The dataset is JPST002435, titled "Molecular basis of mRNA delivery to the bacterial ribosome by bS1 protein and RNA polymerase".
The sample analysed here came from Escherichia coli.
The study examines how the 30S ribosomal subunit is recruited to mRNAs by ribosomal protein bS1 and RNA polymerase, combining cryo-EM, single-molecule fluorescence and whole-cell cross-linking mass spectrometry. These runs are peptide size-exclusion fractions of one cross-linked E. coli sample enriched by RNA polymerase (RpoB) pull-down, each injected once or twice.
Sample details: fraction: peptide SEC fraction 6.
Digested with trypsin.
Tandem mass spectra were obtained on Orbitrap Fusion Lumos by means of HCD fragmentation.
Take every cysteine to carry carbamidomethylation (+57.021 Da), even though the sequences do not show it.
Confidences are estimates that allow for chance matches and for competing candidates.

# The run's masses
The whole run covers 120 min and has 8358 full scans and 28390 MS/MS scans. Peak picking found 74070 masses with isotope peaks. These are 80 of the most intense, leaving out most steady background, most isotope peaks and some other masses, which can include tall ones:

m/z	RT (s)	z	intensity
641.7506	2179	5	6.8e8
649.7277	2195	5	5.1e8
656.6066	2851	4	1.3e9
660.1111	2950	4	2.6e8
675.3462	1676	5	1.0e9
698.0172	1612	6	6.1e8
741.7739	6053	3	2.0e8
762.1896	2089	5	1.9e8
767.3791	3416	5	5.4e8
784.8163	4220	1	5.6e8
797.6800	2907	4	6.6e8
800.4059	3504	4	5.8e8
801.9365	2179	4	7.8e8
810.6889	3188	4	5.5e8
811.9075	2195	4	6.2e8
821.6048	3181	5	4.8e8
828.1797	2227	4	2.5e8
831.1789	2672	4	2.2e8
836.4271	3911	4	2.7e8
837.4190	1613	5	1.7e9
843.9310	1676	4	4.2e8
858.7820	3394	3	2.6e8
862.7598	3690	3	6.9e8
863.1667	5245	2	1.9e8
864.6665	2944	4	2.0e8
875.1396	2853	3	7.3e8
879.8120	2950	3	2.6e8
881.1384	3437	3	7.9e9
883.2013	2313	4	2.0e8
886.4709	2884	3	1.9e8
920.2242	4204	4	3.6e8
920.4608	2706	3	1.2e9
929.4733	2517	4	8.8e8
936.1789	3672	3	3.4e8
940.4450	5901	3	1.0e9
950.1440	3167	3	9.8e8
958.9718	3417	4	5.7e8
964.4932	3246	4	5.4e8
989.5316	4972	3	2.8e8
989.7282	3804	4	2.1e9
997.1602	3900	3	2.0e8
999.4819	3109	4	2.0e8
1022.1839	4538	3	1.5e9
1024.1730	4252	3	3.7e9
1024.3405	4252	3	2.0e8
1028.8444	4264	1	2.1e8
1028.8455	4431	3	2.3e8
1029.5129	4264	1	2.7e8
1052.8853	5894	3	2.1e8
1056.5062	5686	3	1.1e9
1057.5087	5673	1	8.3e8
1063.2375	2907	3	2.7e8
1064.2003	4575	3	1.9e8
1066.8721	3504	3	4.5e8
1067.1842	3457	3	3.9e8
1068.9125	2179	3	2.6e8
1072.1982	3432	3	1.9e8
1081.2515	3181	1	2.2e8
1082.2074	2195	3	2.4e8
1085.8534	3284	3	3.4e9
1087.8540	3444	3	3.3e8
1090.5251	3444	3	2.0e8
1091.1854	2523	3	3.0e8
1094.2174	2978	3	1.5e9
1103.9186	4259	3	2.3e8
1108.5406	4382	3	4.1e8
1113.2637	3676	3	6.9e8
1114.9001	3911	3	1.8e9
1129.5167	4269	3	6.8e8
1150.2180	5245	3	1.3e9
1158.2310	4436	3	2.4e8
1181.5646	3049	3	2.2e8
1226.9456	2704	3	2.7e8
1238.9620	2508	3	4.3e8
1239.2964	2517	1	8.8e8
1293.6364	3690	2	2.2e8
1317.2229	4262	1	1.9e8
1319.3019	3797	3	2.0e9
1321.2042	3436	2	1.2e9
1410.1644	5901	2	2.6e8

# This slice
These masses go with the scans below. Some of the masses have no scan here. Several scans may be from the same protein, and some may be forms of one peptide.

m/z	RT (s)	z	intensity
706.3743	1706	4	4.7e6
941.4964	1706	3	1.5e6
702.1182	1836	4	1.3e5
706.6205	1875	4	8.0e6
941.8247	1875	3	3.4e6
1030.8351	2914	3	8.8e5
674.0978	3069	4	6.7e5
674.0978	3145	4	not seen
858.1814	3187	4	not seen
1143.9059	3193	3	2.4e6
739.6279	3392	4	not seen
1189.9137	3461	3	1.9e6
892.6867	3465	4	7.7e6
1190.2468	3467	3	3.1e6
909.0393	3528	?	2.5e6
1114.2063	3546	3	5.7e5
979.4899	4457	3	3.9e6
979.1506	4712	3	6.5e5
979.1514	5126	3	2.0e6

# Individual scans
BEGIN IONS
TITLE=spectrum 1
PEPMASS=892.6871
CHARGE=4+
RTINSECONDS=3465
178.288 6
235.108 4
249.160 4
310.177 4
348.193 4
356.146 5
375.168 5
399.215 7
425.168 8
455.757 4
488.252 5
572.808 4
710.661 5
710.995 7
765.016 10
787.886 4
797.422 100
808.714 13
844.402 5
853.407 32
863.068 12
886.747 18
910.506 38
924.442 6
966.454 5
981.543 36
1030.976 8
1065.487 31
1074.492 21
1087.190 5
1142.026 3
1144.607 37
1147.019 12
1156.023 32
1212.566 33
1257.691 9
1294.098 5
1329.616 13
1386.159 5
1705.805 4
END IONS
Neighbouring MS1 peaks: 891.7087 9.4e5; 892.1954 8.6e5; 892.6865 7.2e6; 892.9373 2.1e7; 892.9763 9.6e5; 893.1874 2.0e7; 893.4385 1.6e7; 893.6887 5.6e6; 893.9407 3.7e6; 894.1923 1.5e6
Ions assigned:
* 310.177 = y2 +YK
* 797.422 = y6
* 399.215 = y6++
* 910.506 = y7 +L
* 455.757 = y7++
* 981.543 = y8 +A
* 1144.607 = y9 +Y
* 572.808 = y9++
* 1257.691 = y10 +L
* 787.886 = b14++
* 1705.805 = b15 +M
* 853.407 = b15++
* 966.454 = b17++ +PE
* 1030.976 = b18++ +E
* 1074.492 = b19++ +S
* 1156.023 = b20++ +Y
* 1212.566 = b21++ +L
* 808.714 = b21+++
* 1294.098 = b22++ +Y
* 863.068 = b22+++
* 1329.616 = b23++ +A
* 886.747 = b23+++
* 1386.159 = b24++ +L
* 924.442 = b24+++
* 844.402 = b15-H2O++
* 1065.487 = b19-H2O++
* 1147.019 = b20-H2O++
* 235.108 = int(YA)
* 348.193 = int(LYA)
* 356.146 = int(PEE)
* 375.168 = int(PYN)
* 488.252 = int(LPYN)
Match: DKNVAVFDTAFHQTMPEESYLYALPYNLYK
Confidence: 0.90
Next best: nothing close
From: Acetate kinase (ackA, P0A6A5)

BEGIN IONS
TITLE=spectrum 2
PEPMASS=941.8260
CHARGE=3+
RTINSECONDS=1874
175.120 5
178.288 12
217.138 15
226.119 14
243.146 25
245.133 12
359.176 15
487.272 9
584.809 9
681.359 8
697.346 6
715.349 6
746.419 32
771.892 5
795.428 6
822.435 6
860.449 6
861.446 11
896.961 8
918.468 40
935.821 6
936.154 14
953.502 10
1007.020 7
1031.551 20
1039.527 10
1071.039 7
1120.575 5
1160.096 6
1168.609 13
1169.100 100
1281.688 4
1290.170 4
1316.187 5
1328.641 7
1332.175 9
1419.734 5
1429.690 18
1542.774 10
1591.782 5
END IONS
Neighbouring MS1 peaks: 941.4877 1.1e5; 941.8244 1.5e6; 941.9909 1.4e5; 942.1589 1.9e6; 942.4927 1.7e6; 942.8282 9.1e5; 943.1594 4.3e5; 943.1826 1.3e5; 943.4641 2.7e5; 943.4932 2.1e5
Ions assigned:
* 175.120 = y1 +R
* 746.419 = y8
* 861.446 = y9 +N[Deamidated]
* 918.468 = y10 +G
* 1031.551 = y11 +L
* 1328.641 = y13 +CH
* 1429.690 = y14 +T
* 715.349 = y14++
* 1542.774 = y15 +I
* 771.892 = y15++
* 1071.039 = y20++
* 1120.575 = y21++ +V
* 1169.100 = y22++ +P
* 822.435 = y23+++ +K
* 1290.170 = y24++ +N
* 860.449 = y24+++
* 245.133 = b2 +ML
* 359.176 = b3 +N
* 487.272 = b4 +K
* 1168.609 = b10
* 584.809 = b10++
* 1281.688 = b11 +I
* 896.961 = b15++
* 953.502 = b16++ +L
* 1039.527 = b18++ +GN[Deamidated]
* 1160.096 = y22-H2O++
* 217.138 = a2
* 935.821 = precursor-H2O+++
* 936.154 = precursor-NH3+++
* 243.146 = int(NK)
Match: MLNKPVEELNIITCHLGN[Deamidated]GGSVSAIR
Confidence: 0.99
Next best: nothing close
From: Acetate kinase (ackA, P0A6A5)

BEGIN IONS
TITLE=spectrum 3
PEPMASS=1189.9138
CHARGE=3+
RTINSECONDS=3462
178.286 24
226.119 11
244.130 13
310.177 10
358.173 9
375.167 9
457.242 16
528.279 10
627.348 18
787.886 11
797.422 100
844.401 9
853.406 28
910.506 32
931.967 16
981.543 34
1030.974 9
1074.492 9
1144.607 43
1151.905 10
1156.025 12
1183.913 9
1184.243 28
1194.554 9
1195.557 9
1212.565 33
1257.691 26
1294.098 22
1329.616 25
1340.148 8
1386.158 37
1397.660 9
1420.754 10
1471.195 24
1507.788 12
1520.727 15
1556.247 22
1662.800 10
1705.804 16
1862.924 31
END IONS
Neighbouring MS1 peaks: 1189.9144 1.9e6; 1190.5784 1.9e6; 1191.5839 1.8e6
The same neutral mass as scan 1, at another charge and at about the same time. Recurring here: scan 1's b23++, b24++, y2, y6, y7, y8, y9 and y10.
Ions assigned:
* 310.177 = y2 +YK
* 797.422 = y6
* 910.506 = y7 +L
* 981.543 = y8 +A
* 1144.607 = y9 +Y
* 1257.691 = y10 +L
* 1420.754 = y11 +Y
* 1507.788 = y12 +S
* 1862.924 = y15 +PEE
* 931.967 = y15++
* 1340.148 = y22++
* 1397.660 = y23++ +D
* 1471.195 = y24++ +F
* 1520.727 = y25++ +V
* 1556.247 = y26++ +A
* 1662.800 = y28++ +NV
* 244.130 = b2 +DK
* 358.173 = b3 +N
* 457.242 = b4 +V
* 528.279 = b5 +A
* 627.348 = b6 +V
* 787.886 = b14++
* 1705.804 = b15 +M
* 853.406 = b15++
* 1030.974 = b18++ +PEE
* 1074.492 = b19++ +S
* 1156.025 = b20++ +Y
* 1212.565 = b21++ +L
* 1294.098 = b22++ +Y
* 1329.616 = b23++ +A
* 1386.158 = b24++ +L
* 226.119 = b2-H2O
* 844.401 = b15-H2O++
* 1183.913 = precursor-H2O+++
* 1184.243 = precursor-NH3+++
* 375.167 = int(PYN)
Match: DKNVAVFDTAFHQTMPEESYLYALPYNLYK
Confidence: 0.99
Next best: nothing close
From: Acetate kinase (ackA, P0A6A5)

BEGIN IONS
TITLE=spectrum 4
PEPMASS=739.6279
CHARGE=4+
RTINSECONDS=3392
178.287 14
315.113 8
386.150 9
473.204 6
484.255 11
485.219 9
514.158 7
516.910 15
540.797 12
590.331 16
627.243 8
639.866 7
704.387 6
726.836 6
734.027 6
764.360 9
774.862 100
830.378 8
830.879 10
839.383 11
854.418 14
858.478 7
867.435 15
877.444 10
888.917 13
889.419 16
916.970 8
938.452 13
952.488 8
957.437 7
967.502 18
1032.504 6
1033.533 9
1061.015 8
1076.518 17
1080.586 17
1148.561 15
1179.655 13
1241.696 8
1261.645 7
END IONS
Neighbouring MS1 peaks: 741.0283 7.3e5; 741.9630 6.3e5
Ions assigned:
* 1076.518 = y8
* 774.862 = y12++
* 516.910 = y12+++
* 839.383 = y13++ +E
* 888.917 = y14++ +V
* 938.452 = y15++ +V
* 854.418 = b8
* 967.502 = b9 +L
* 484.255 = b9++
* 1080.586 = b10 +L
* 540.797 = b10++
* 1179.655 = b11 +V
* 590.331 = b11++
* 639.866 = b12++ +V
* 704.387 = b13++ +E
* 830.378 = y13-H2O++
* 473.204 = int(PPYD)
* 830.879 = y13-H2O++ isotope
* 889.419 = y14++ isotope
Match: HLGVGFDQLLVVEPPYDPELDFHYR
Confidence: 0.90
Next best: nothing close
From: Diaminopimelate epimerase (dapF, P0A6K2)

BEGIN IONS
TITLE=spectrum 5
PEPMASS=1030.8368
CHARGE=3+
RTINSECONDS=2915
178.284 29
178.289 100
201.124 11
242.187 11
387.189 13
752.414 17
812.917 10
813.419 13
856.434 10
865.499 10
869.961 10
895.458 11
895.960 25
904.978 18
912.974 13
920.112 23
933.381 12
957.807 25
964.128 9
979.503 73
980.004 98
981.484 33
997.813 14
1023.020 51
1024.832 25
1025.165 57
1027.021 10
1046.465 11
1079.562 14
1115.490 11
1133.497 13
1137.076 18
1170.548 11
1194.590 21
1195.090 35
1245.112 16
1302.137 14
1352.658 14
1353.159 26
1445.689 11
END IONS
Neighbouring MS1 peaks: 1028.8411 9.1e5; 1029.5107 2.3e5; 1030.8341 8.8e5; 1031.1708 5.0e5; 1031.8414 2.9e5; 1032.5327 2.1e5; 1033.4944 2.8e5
Ions assigned: none
Match: no peptide assigned

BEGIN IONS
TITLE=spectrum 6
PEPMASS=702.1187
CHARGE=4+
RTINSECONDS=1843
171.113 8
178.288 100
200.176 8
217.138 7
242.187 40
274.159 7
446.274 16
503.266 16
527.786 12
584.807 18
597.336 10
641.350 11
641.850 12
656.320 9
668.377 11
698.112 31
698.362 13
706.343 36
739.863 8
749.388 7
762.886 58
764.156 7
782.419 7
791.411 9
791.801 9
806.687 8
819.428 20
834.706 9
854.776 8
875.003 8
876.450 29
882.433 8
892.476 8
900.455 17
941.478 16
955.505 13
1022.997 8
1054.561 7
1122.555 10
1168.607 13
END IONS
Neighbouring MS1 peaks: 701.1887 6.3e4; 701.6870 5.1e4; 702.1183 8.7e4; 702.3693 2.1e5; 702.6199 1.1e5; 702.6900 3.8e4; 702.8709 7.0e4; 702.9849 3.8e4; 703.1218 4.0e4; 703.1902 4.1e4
Ions assigned:
* 446.274 = y4
* 900.455 = y10
* 706.343 = y14++
* 762.886 = y15++ +I
* 819.428 = y16++ +I
* 876.450 = y17++ +N
* 941.478 = b8
* 1054.561 = b9 +L
* 527.786 = b9++
* 1168.607 = b10 +N
* 584.807 = b10++
* 641.350 = b11++ +I
* 1122.555 = b21-NH3++
* 217.138 = a2
* 171.113 = int(LG)
* 641.850 = b11++ isotope
Match: MLNKPVEELNIITCHLGN[Ammonia-loss]GGSVSAIR
Confidence: 0.35
Next best: something unlisted - 0.65
From: Acetate kinase (ackA, P0A6A5), if the peptide is right

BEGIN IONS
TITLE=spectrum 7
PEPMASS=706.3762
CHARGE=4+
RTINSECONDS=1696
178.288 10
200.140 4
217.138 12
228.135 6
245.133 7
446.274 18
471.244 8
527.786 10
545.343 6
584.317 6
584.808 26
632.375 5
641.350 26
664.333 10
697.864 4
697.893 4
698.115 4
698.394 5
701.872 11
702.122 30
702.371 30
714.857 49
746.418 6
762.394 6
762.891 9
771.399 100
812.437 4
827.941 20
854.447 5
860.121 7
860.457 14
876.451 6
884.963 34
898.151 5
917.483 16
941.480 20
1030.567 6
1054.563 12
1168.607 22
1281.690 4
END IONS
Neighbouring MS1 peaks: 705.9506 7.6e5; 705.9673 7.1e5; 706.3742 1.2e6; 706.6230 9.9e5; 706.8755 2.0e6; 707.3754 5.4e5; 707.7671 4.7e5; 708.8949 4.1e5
Compared with scan 2, this peptide measures about 0.98 Da lighter. Shared peaks include scan 2's b2, b10, b10++, b11 and y8. Shifted by that mass, divided by the ion's charge: that scan's y9 to 860.457, y10 to 917.483, y11 to 1030.567, y14++ to 714.857, y15++ to 771.399.
Ions assigned:
* 446.274 = y4
* 545.343 = y5 +V
* 632.375 = y6 +S
* 746.418 = y8 +GG
* 860.457 = y9 +N
* 917.483 = y10 +G
* 1030.567 = y11 +L
* 664.333 = y13++ +CH
* 714.857 = y14++ +T
* 771.399 = y15++ +I
* 827.941 = y16++ +I
* 884.963 = y17++ +N
* 860.121 = y24+++
* 245.133 = b2 +ML
* 812.437 = b7
* 941.480 = b8 +E
* 471.244 = b8++
* 1054.563 = b9 +L
* 527.786 = b9++
* 1168.607 = b10 +N
* 584.808 = b10++
* 1281.690 = b11 +I
* 641.350 = b11++
* 697.893 = b12++ +I
* 762.394 = y15-H2O++
* 762.891 = y15-NH3++
* 876.451 = y17-NH3++
* 217.138 = a2
* 701.872 = precursor-H2O++++
* 702.122 = precursor-NH3++++
* 200.140 = int(LN-CO)
* 228.135 = int(LN)
* 698.394 = b12++ isotope
* 702.371 = precursor-NH3++++ isotope
Match: MLNKPVEELNIITCHLGNGGSVSAIR
Confidence: 0.99
Next best: nothing close
From: Acetate kinase (ackA, P0A6A5)

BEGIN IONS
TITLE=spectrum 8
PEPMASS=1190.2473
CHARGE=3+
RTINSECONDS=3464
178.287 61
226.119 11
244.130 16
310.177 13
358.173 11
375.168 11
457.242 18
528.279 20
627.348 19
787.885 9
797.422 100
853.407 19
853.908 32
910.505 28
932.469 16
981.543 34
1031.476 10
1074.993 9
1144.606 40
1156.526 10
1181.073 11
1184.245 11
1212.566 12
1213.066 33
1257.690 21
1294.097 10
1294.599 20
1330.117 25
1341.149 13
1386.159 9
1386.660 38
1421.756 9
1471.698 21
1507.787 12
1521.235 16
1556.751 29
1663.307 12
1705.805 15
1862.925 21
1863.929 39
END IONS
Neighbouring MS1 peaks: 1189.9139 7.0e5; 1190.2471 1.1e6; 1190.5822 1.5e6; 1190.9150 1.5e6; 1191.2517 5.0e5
Ions assigned: none
Match: unidentified

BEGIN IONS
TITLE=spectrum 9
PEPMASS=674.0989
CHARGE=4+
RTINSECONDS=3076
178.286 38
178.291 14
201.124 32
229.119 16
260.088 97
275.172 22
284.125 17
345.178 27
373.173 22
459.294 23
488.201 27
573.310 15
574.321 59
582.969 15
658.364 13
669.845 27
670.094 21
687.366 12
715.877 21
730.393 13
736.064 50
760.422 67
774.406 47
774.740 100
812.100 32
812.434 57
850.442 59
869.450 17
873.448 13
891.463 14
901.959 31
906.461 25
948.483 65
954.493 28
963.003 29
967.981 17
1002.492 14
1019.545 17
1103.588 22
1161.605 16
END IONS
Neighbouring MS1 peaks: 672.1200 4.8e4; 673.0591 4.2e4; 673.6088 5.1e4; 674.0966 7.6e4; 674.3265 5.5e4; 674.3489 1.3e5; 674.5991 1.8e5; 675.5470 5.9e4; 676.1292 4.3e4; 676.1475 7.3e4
Ions assigned: none
Match: unidentified

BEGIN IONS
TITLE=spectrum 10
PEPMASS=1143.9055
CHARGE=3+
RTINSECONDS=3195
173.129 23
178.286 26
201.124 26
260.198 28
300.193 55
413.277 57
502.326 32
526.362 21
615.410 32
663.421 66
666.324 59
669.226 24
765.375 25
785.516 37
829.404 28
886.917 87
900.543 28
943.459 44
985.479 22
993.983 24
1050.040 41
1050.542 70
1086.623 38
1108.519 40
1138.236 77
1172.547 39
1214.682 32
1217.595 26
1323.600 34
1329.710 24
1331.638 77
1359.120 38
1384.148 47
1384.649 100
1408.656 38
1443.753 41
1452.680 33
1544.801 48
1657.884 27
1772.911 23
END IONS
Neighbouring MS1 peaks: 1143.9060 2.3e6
Ions assigned:
* 260.198 = y2 +LK
* 502.326 = y4 +EI
* 615.410 = y5 +I
* 785.516 = y7 +AV
* 900.543 = y8 +D
* 1086.623 = y9 +W
* 1214.682 = y10 +Q
* 1329.710 = y11 +D
* 1443.753 = y12 +N
* 1544.801 = y13 +T
* 1657.884 = y14 +L
* 1772.911 = y15 +D
* 1050.040 = y19++
* 1384.148 = y24++
* 1452.680 = y25++ +H
* 201.124 = b2 +SI
* 300.193 = b3 +V
* 413.277 = b4 +L
* 526.362 = b5 +L
* 663.421 = b6 +H
* 1217.595 = b10
* 1331.638 = b11 +N
* 666.324 = b11++
* 765.375 = b13++ +PT
* 829.404 = b15++ +GA
* 886.917 = b16++ +D
* 943.459 = b17++ +L
* 993.983 = b18++ +T
* 1108.519 = b20++ +ND
* 1172.547 = b21++ +Q
* 985.479 = b18-NH3++
* 173.129 = a2
* 1138.236 = precursor-NH3+++
* 669.226 = int(PCCHN)
* 1050.542 = y19++ isotope
* 1384.649 = y24++ isotope
Match: SIVLLHPCCHNPTGADLTNDQWDAVIEILK
Confidence: 0.99
Next best: nothing close
From: Aromatic-amino-acid aminotransferase (tyrB, P04693)

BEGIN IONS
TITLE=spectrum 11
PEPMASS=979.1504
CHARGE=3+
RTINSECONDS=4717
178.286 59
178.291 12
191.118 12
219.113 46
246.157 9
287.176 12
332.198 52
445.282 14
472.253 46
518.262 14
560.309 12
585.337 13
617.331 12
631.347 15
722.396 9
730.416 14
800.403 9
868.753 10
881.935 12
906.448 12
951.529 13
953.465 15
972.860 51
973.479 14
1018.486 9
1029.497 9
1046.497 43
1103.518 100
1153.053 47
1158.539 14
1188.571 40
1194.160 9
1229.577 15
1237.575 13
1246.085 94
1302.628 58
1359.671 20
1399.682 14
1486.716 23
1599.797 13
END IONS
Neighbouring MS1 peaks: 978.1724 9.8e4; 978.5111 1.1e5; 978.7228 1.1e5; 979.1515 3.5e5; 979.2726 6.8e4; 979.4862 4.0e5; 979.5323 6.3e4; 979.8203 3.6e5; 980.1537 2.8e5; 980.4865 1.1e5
Ions assigned:
* 246.157 = y2 +AR
* 472.253 = y4 +PE
* 585.337 = y5 +L
* 722.396 = y6 +H
* 1029.497 = y8 +CF
* 1158.539 = y9 +E
* 1229.577 = y10 +A
* 1399.682 = y12 +GL
* 1486.716 = y13 +S
* 1599.797 = y14 +L
* 800.403 = y14++
* 881.935 = y15++ +Y
* 953.465 = y16++ +E[Methyl]
* 1046.497 = y18++ +GE
* 1103.518 = y19++ +N
* 1153.053 = y20++ +V
* 1188.571 = y21++ +A
* 1246.085 = y22++ +D
* 1302.628 = y23++ +I
* 868.753 = y23+++
* 906.448 = y24+++ +I
* 219.113 = b2 +FA
* 332.198 = b3 +I
* 445.282 = b4 +I
* 560.309 = b5 +D
* 631.347 = b6 +A
* 730.416 = b7 +V
* 1237.575 = y22-NH3++
* 191.118 = a2
* 973.479 = precursor-NH3+++
Match: FAIIDAVNGEE[Methyl]YLSGLAECFHLPEAR
Confidence: 0.80
Next best: FAIIDAVNGE[Methyl]EYLSGLAECFHLPEAR - 0.05
From: Acetate kinase (ackA, P0A6A5)

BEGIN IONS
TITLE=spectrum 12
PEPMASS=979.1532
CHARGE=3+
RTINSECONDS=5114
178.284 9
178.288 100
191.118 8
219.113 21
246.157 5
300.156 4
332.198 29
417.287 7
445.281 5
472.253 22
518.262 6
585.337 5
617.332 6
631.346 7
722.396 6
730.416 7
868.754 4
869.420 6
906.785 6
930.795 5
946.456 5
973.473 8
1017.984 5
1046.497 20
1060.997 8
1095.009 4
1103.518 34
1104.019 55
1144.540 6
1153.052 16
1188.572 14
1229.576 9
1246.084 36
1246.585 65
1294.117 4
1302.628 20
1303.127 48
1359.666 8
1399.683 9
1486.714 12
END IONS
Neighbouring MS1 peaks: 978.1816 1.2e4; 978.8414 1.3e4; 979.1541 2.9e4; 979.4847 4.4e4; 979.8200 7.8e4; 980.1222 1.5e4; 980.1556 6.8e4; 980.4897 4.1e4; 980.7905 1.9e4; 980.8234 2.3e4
Ions assigned:
* 246.157 = y2 +AR
* 472.253 = y4 +PE
* 585.337 = y5 +L
* 722.396 = y6 +H
* 1229.576 = y10
* 1399.683 = y12 +GL
* 1486.714 = y13 +S
* 946.456 = y16++ +EYL
* 1017.984 = y17++ +E[Methyl]
* 1046.497 = y18++ +G
* 1103.518 = y19++ +N
* 1153.052 = y20++ +V
* 1188.572 = y21++ +A
* 1246.084 = y22++ +D
* 1302.628 = y23++ +I
* 868.754 = y23+++
* 219.113 = b2 +FA
* 332.198 = b3 +I
* 445.281 = b4 +I
* 631.346 = b6 +DA
* 730.416 = b7 +V
* 1095.009 = y19-NH3++
* 1144.540 = y20-NH3++
* 1294.117 = y23-NH3++
* 191.118 = a2
* 417.287 = a4
* 973.473 = precursor-NH3+++
* 300.156 = int(IDA)
* 1104.019 = y19++ isotope
* 1246.585 = y22++ isotope
* 1303.127 = y23++ isotope
Match: FAIIDAVNGE[Methyl]EYLSGLAECFHLPEAR
Confidence: 0.80
Next best: FAIIDAVNGEE[Methyl]YLSGLAECFHLPEAR - 0.10
From: Acetate kinase (ackA, P0A6A5)

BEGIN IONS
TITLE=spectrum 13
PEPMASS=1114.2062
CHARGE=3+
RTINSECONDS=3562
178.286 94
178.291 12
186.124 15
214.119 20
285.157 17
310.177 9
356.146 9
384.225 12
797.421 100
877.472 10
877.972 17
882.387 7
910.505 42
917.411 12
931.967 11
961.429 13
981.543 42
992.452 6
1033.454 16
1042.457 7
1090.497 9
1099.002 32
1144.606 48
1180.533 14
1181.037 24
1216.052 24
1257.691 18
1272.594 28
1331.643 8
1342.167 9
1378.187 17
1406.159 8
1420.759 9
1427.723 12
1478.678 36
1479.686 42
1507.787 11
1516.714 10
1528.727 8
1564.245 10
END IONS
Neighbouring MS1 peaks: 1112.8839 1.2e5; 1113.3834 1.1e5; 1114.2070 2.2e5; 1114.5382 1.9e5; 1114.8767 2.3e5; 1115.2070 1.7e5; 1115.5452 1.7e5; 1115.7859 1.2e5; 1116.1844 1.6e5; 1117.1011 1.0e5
Compared with scan 1, this peptide measures about 227.12 Da lighter. Shared peaks include that scan's y2, y6, y7, y8, y9 and y10. Shifted by that mass, divided by the ion's charge: scan 1's b15 to 1478.678 (b13 here), b18++ to 917.411 (b16++ here), b20++ to 1042.457 (b18++ here), b21++ to 1099.002 (b19++ here), b22++ to 1180.533 (b20++ here).
Ions assigned:
* 310.177 = y2 +YK
* 797.421 = y6
* 910.505 = y7 +L
* 981.543 = y8 +A
* 1144.606 = y9 +Y
* 1257.691 = y10 +L
* 1420.759 = y11 +Y
* 1507.787 = y12 +S
* 931.967 = y15++ +PEE
* 1528.727 = y25++
* 1564.245 = y26++ +A
* 214.119 = b2 +NV
* 285.157 = b3 +A
* 384.225 = b4 +V
* 1331.643 = b12
* 1478.678 = b13 +M[Oxidation]
* 917.411 = b16++ +PEE
* 1042.457 = b18++ +SY
* 1099.002 = b19++ +L
* 1180.533 = b20++ +Y
* 1216.052 = b21++ +A
* 1272.594 = b22++ +L
* 1033.454 = b18-H2O++
* 1090.497 = b19-NH3++
* 186.124 = a2
* 356.146 = int(PEE)
* 1181.037 = b20++ isotope
* 1479.686 = b13 isotope
Match: NVAVFDTAFHQTM[Oxidation]PEESYLYALPYNLYK
Confidence: 0.90
Next best: nothing close
From: Acetate kinase (ackA, P0A6A5)

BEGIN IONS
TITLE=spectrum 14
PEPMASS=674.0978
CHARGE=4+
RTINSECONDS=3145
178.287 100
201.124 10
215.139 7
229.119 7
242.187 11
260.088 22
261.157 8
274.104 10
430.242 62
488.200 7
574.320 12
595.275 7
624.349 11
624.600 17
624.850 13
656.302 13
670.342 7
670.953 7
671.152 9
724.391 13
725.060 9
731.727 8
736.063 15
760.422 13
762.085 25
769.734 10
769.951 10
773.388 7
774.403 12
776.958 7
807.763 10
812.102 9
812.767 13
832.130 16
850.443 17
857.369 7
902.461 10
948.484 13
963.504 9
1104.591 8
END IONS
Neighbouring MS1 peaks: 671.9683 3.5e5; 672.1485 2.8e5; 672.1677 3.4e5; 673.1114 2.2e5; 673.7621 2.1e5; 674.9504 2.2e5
Ions assigned: none
Match: no peptide assigned

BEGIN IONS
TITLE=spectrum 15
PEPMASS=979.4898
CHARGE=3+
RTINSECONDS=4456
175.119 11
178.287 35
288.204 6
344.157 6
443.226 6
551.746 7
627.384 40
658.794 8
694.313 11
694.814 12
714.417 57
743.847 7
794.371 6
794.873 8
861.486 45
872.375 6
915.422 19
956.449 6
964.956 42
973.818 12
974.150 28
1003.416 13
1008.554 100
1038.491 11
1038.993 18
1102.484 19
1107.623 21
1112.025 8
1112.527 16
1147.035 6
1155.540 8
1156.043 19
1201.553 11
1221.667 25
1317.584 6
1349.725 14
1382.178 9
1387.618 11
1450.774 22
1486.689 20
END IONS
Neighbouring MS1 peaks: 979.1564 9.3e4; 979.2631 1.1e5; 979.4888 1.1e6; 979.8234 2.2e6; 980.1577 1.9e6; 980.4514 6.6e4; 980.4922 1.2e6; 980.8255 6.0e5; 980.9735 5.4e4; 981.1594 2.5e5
Ions assigned:
* 175.119 = y1 +R
* 288.204 = y2 +I
* 627.384 = y5 +PEL
* 714.417 = y6 +S
* 861.486 = y7 +F
* 1008.554 = y8 +F
* 1107.623 = y9 +V
* 1221.667 = y10 +N
* 1349.725 = y11 +Q
* 1450.774 = y12 +T
* 872.375 = b8
* 1003.416 = b9 +M
* 1102.484 = b10 +V
* 551.746 = b10++
* 1201.553 = b11 +V
* 658.794 = b12++ +D
* 1387.618 = b13 +A
* 694.313 = b13++
* 1486.689 = b14 +V
* 743.847 = b14++
* 794.371 = b15++ +T
* 915.422 = b17++ +QN
* 964.956 = b18++ +V
* 1038.491 = b19++ +F
* 1112.025 = b20++ +F
* 1155.540 = b21++ +S
* 956.449 = b18-NH3++
* 1147.035 = b21-NH3++
* 973.818 = precursor-NH3+++
* 344.157 = int(TQN)
* 443.226 = int(VTQN)
* 694.814 = b13++ isotope
* 794.873 = b15++ isotope
* 974.150 = precursor-NH3+++ isotope
* 1038.993 = b19++ isotope
* 1112.527 = b20++ isotope
* 1156.043 = b21++ isotope
Match: MHGLGNDFMVVDAVTQNVFFSPELIR
Confidence: 0.99
Next best: nothing close
From: Diaminopimelate epimerase (dapF, P0A6K2)

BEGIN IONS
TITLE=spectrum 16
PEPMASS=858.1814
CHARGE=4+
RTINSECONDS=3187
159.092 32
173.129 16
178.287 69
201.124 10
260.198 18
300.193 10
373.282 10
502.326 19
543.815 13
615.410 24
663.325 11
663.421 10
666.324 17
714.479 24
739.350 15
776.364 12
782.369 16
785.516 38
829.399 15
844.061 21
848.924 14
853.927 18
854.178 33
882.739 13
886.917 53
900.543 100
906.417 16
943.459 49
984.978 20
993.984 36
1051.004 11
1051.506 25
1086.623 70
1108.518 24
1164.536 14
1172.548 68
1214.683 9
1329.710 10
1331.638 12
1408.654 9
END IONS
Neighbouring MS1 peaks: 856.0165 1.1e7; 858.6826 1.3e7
Same neutral mass as scan 10, in a different charge state and at about the same time. Shared peaks include that scan's y2, y4, y5, y7, y8, y9, y10 and y11.
Ions assigned:
* 260.198 = y2 +LK
* 373.282 = y3 +I
* 502.326 = y4 +E
* 615.410 = y5 +I
* 714.479 = y6 +V
* 785.516 = y7 +A
* 900.543 = y8 +D
* 1086.623 = y9 +W
* 543.815 = y9++
* 1214.683 = y10 +Q
* 1329.710 = y11 +D
* 201.124 = b2 +SI
* 300.193 = b3 +V
* 663.421 = b6 +LLH
* 1331.638 = b11
* 666.324 = b11++
* 829.399 = b15++
* 886.917 = b16++ +D
* 943.459 = b17++ +L
* 993.984 = b18++ +T
* 1051.004 = b19++ +N
* 1108.518 = b20++ +D
* 739.350 = b20+++
* 1172.548 = b21++ +Q
* 844.061 = b22+++ +W
* 984.978 = b18-H2O++
* 173.129 = a2
* 853.927 = precursor-NH3++++
* 159.092 = immonium W
* 854.178 = precursor-NH3++++ isotope
* 1051.506 = b19++ isotope
Match: SIVLLHPCCHNPTGADLTNDQWDAVIEILK
Confidence: 0.99
Next best: nothing close
From: Aromatic-amino-acid aminotransferase (tyrB, P04693)

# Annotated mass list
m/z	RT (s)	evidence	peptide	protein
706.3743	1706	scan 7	MLNKPVEELNIITCHLGNGGSVSAIR	ackA
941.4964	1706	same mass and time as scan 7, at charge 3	MLNKPVEELNIITCHLGNGGSVSAIR	ackA
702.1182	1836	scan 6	MLNKPVEELNIITCHLGN[Ammonia-loss]GGSVSAIR (only a guess)	ackA, if the peptide is right
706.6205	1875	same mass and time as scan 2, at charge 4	MLNKPVEELNIITCHLGN[Deamidated]GGSVSAIR	ackA
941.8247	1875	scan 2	MLNKPVEELNIITCHLGN[Deamidated]GGSVSAIR	ackA
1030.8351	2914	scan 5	unlabelled	-
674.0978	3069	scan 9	unlabelled	-
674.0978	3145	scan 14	unlabelled	-
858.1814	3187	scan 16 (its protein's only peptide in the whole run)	SIVLLHPCCHNPTGADLTNDQWDAVIEILK	tyrB (rests on one peptide)
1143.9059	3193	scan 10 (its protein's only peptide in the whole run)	SIVLLHPCCHNPTGADLTNDQWDAVIEILK	tyrB (rests on one peptide)
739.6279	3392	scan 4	HLGVGFDQLLVVEPPYDPELDFHYR	dapF
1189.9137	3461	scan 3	DKNVAVFDTAFHQTMPEESYLYALPYNLYK	ackA
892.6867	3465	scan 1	DKNVAVFDTAFHQTMPEESYLYALPYNLYK	ackA
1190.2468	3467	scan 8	unlabelled	-
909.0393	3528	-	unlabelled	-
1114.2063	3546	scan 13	NVAVFDTAFHQTM[Oxidation]PEESYLYALPYNLYK	ackA
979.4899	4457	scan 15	MHGLGNDFMVVDAVTQNVFFSPELIR	dapF
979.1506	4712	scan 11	FAIIDAVNGEE[Methyl]YLSGLAECFHLPEAR (site uncertain)	ackA
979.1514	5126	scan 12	FAIIDAVNGE[Methyl]EYLSGLAECFHLPEAR (site uncertain)	ackA

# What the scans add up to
- Scans 1, 2, 3, 7, 11, 12 and 13: 4 peptides of Acetate kinase (ackA, P0A6A5). These scans cover residues 18-43, 143-172 and 196-221 of its 400 residues. Scan 6 may belong here too.
- Scans 4 and 15: 2 peptides of Diaminopimelate epimerase (dapF, P0A6K2). These scans cover residues 6-31 and 37-61 of its 274 residues.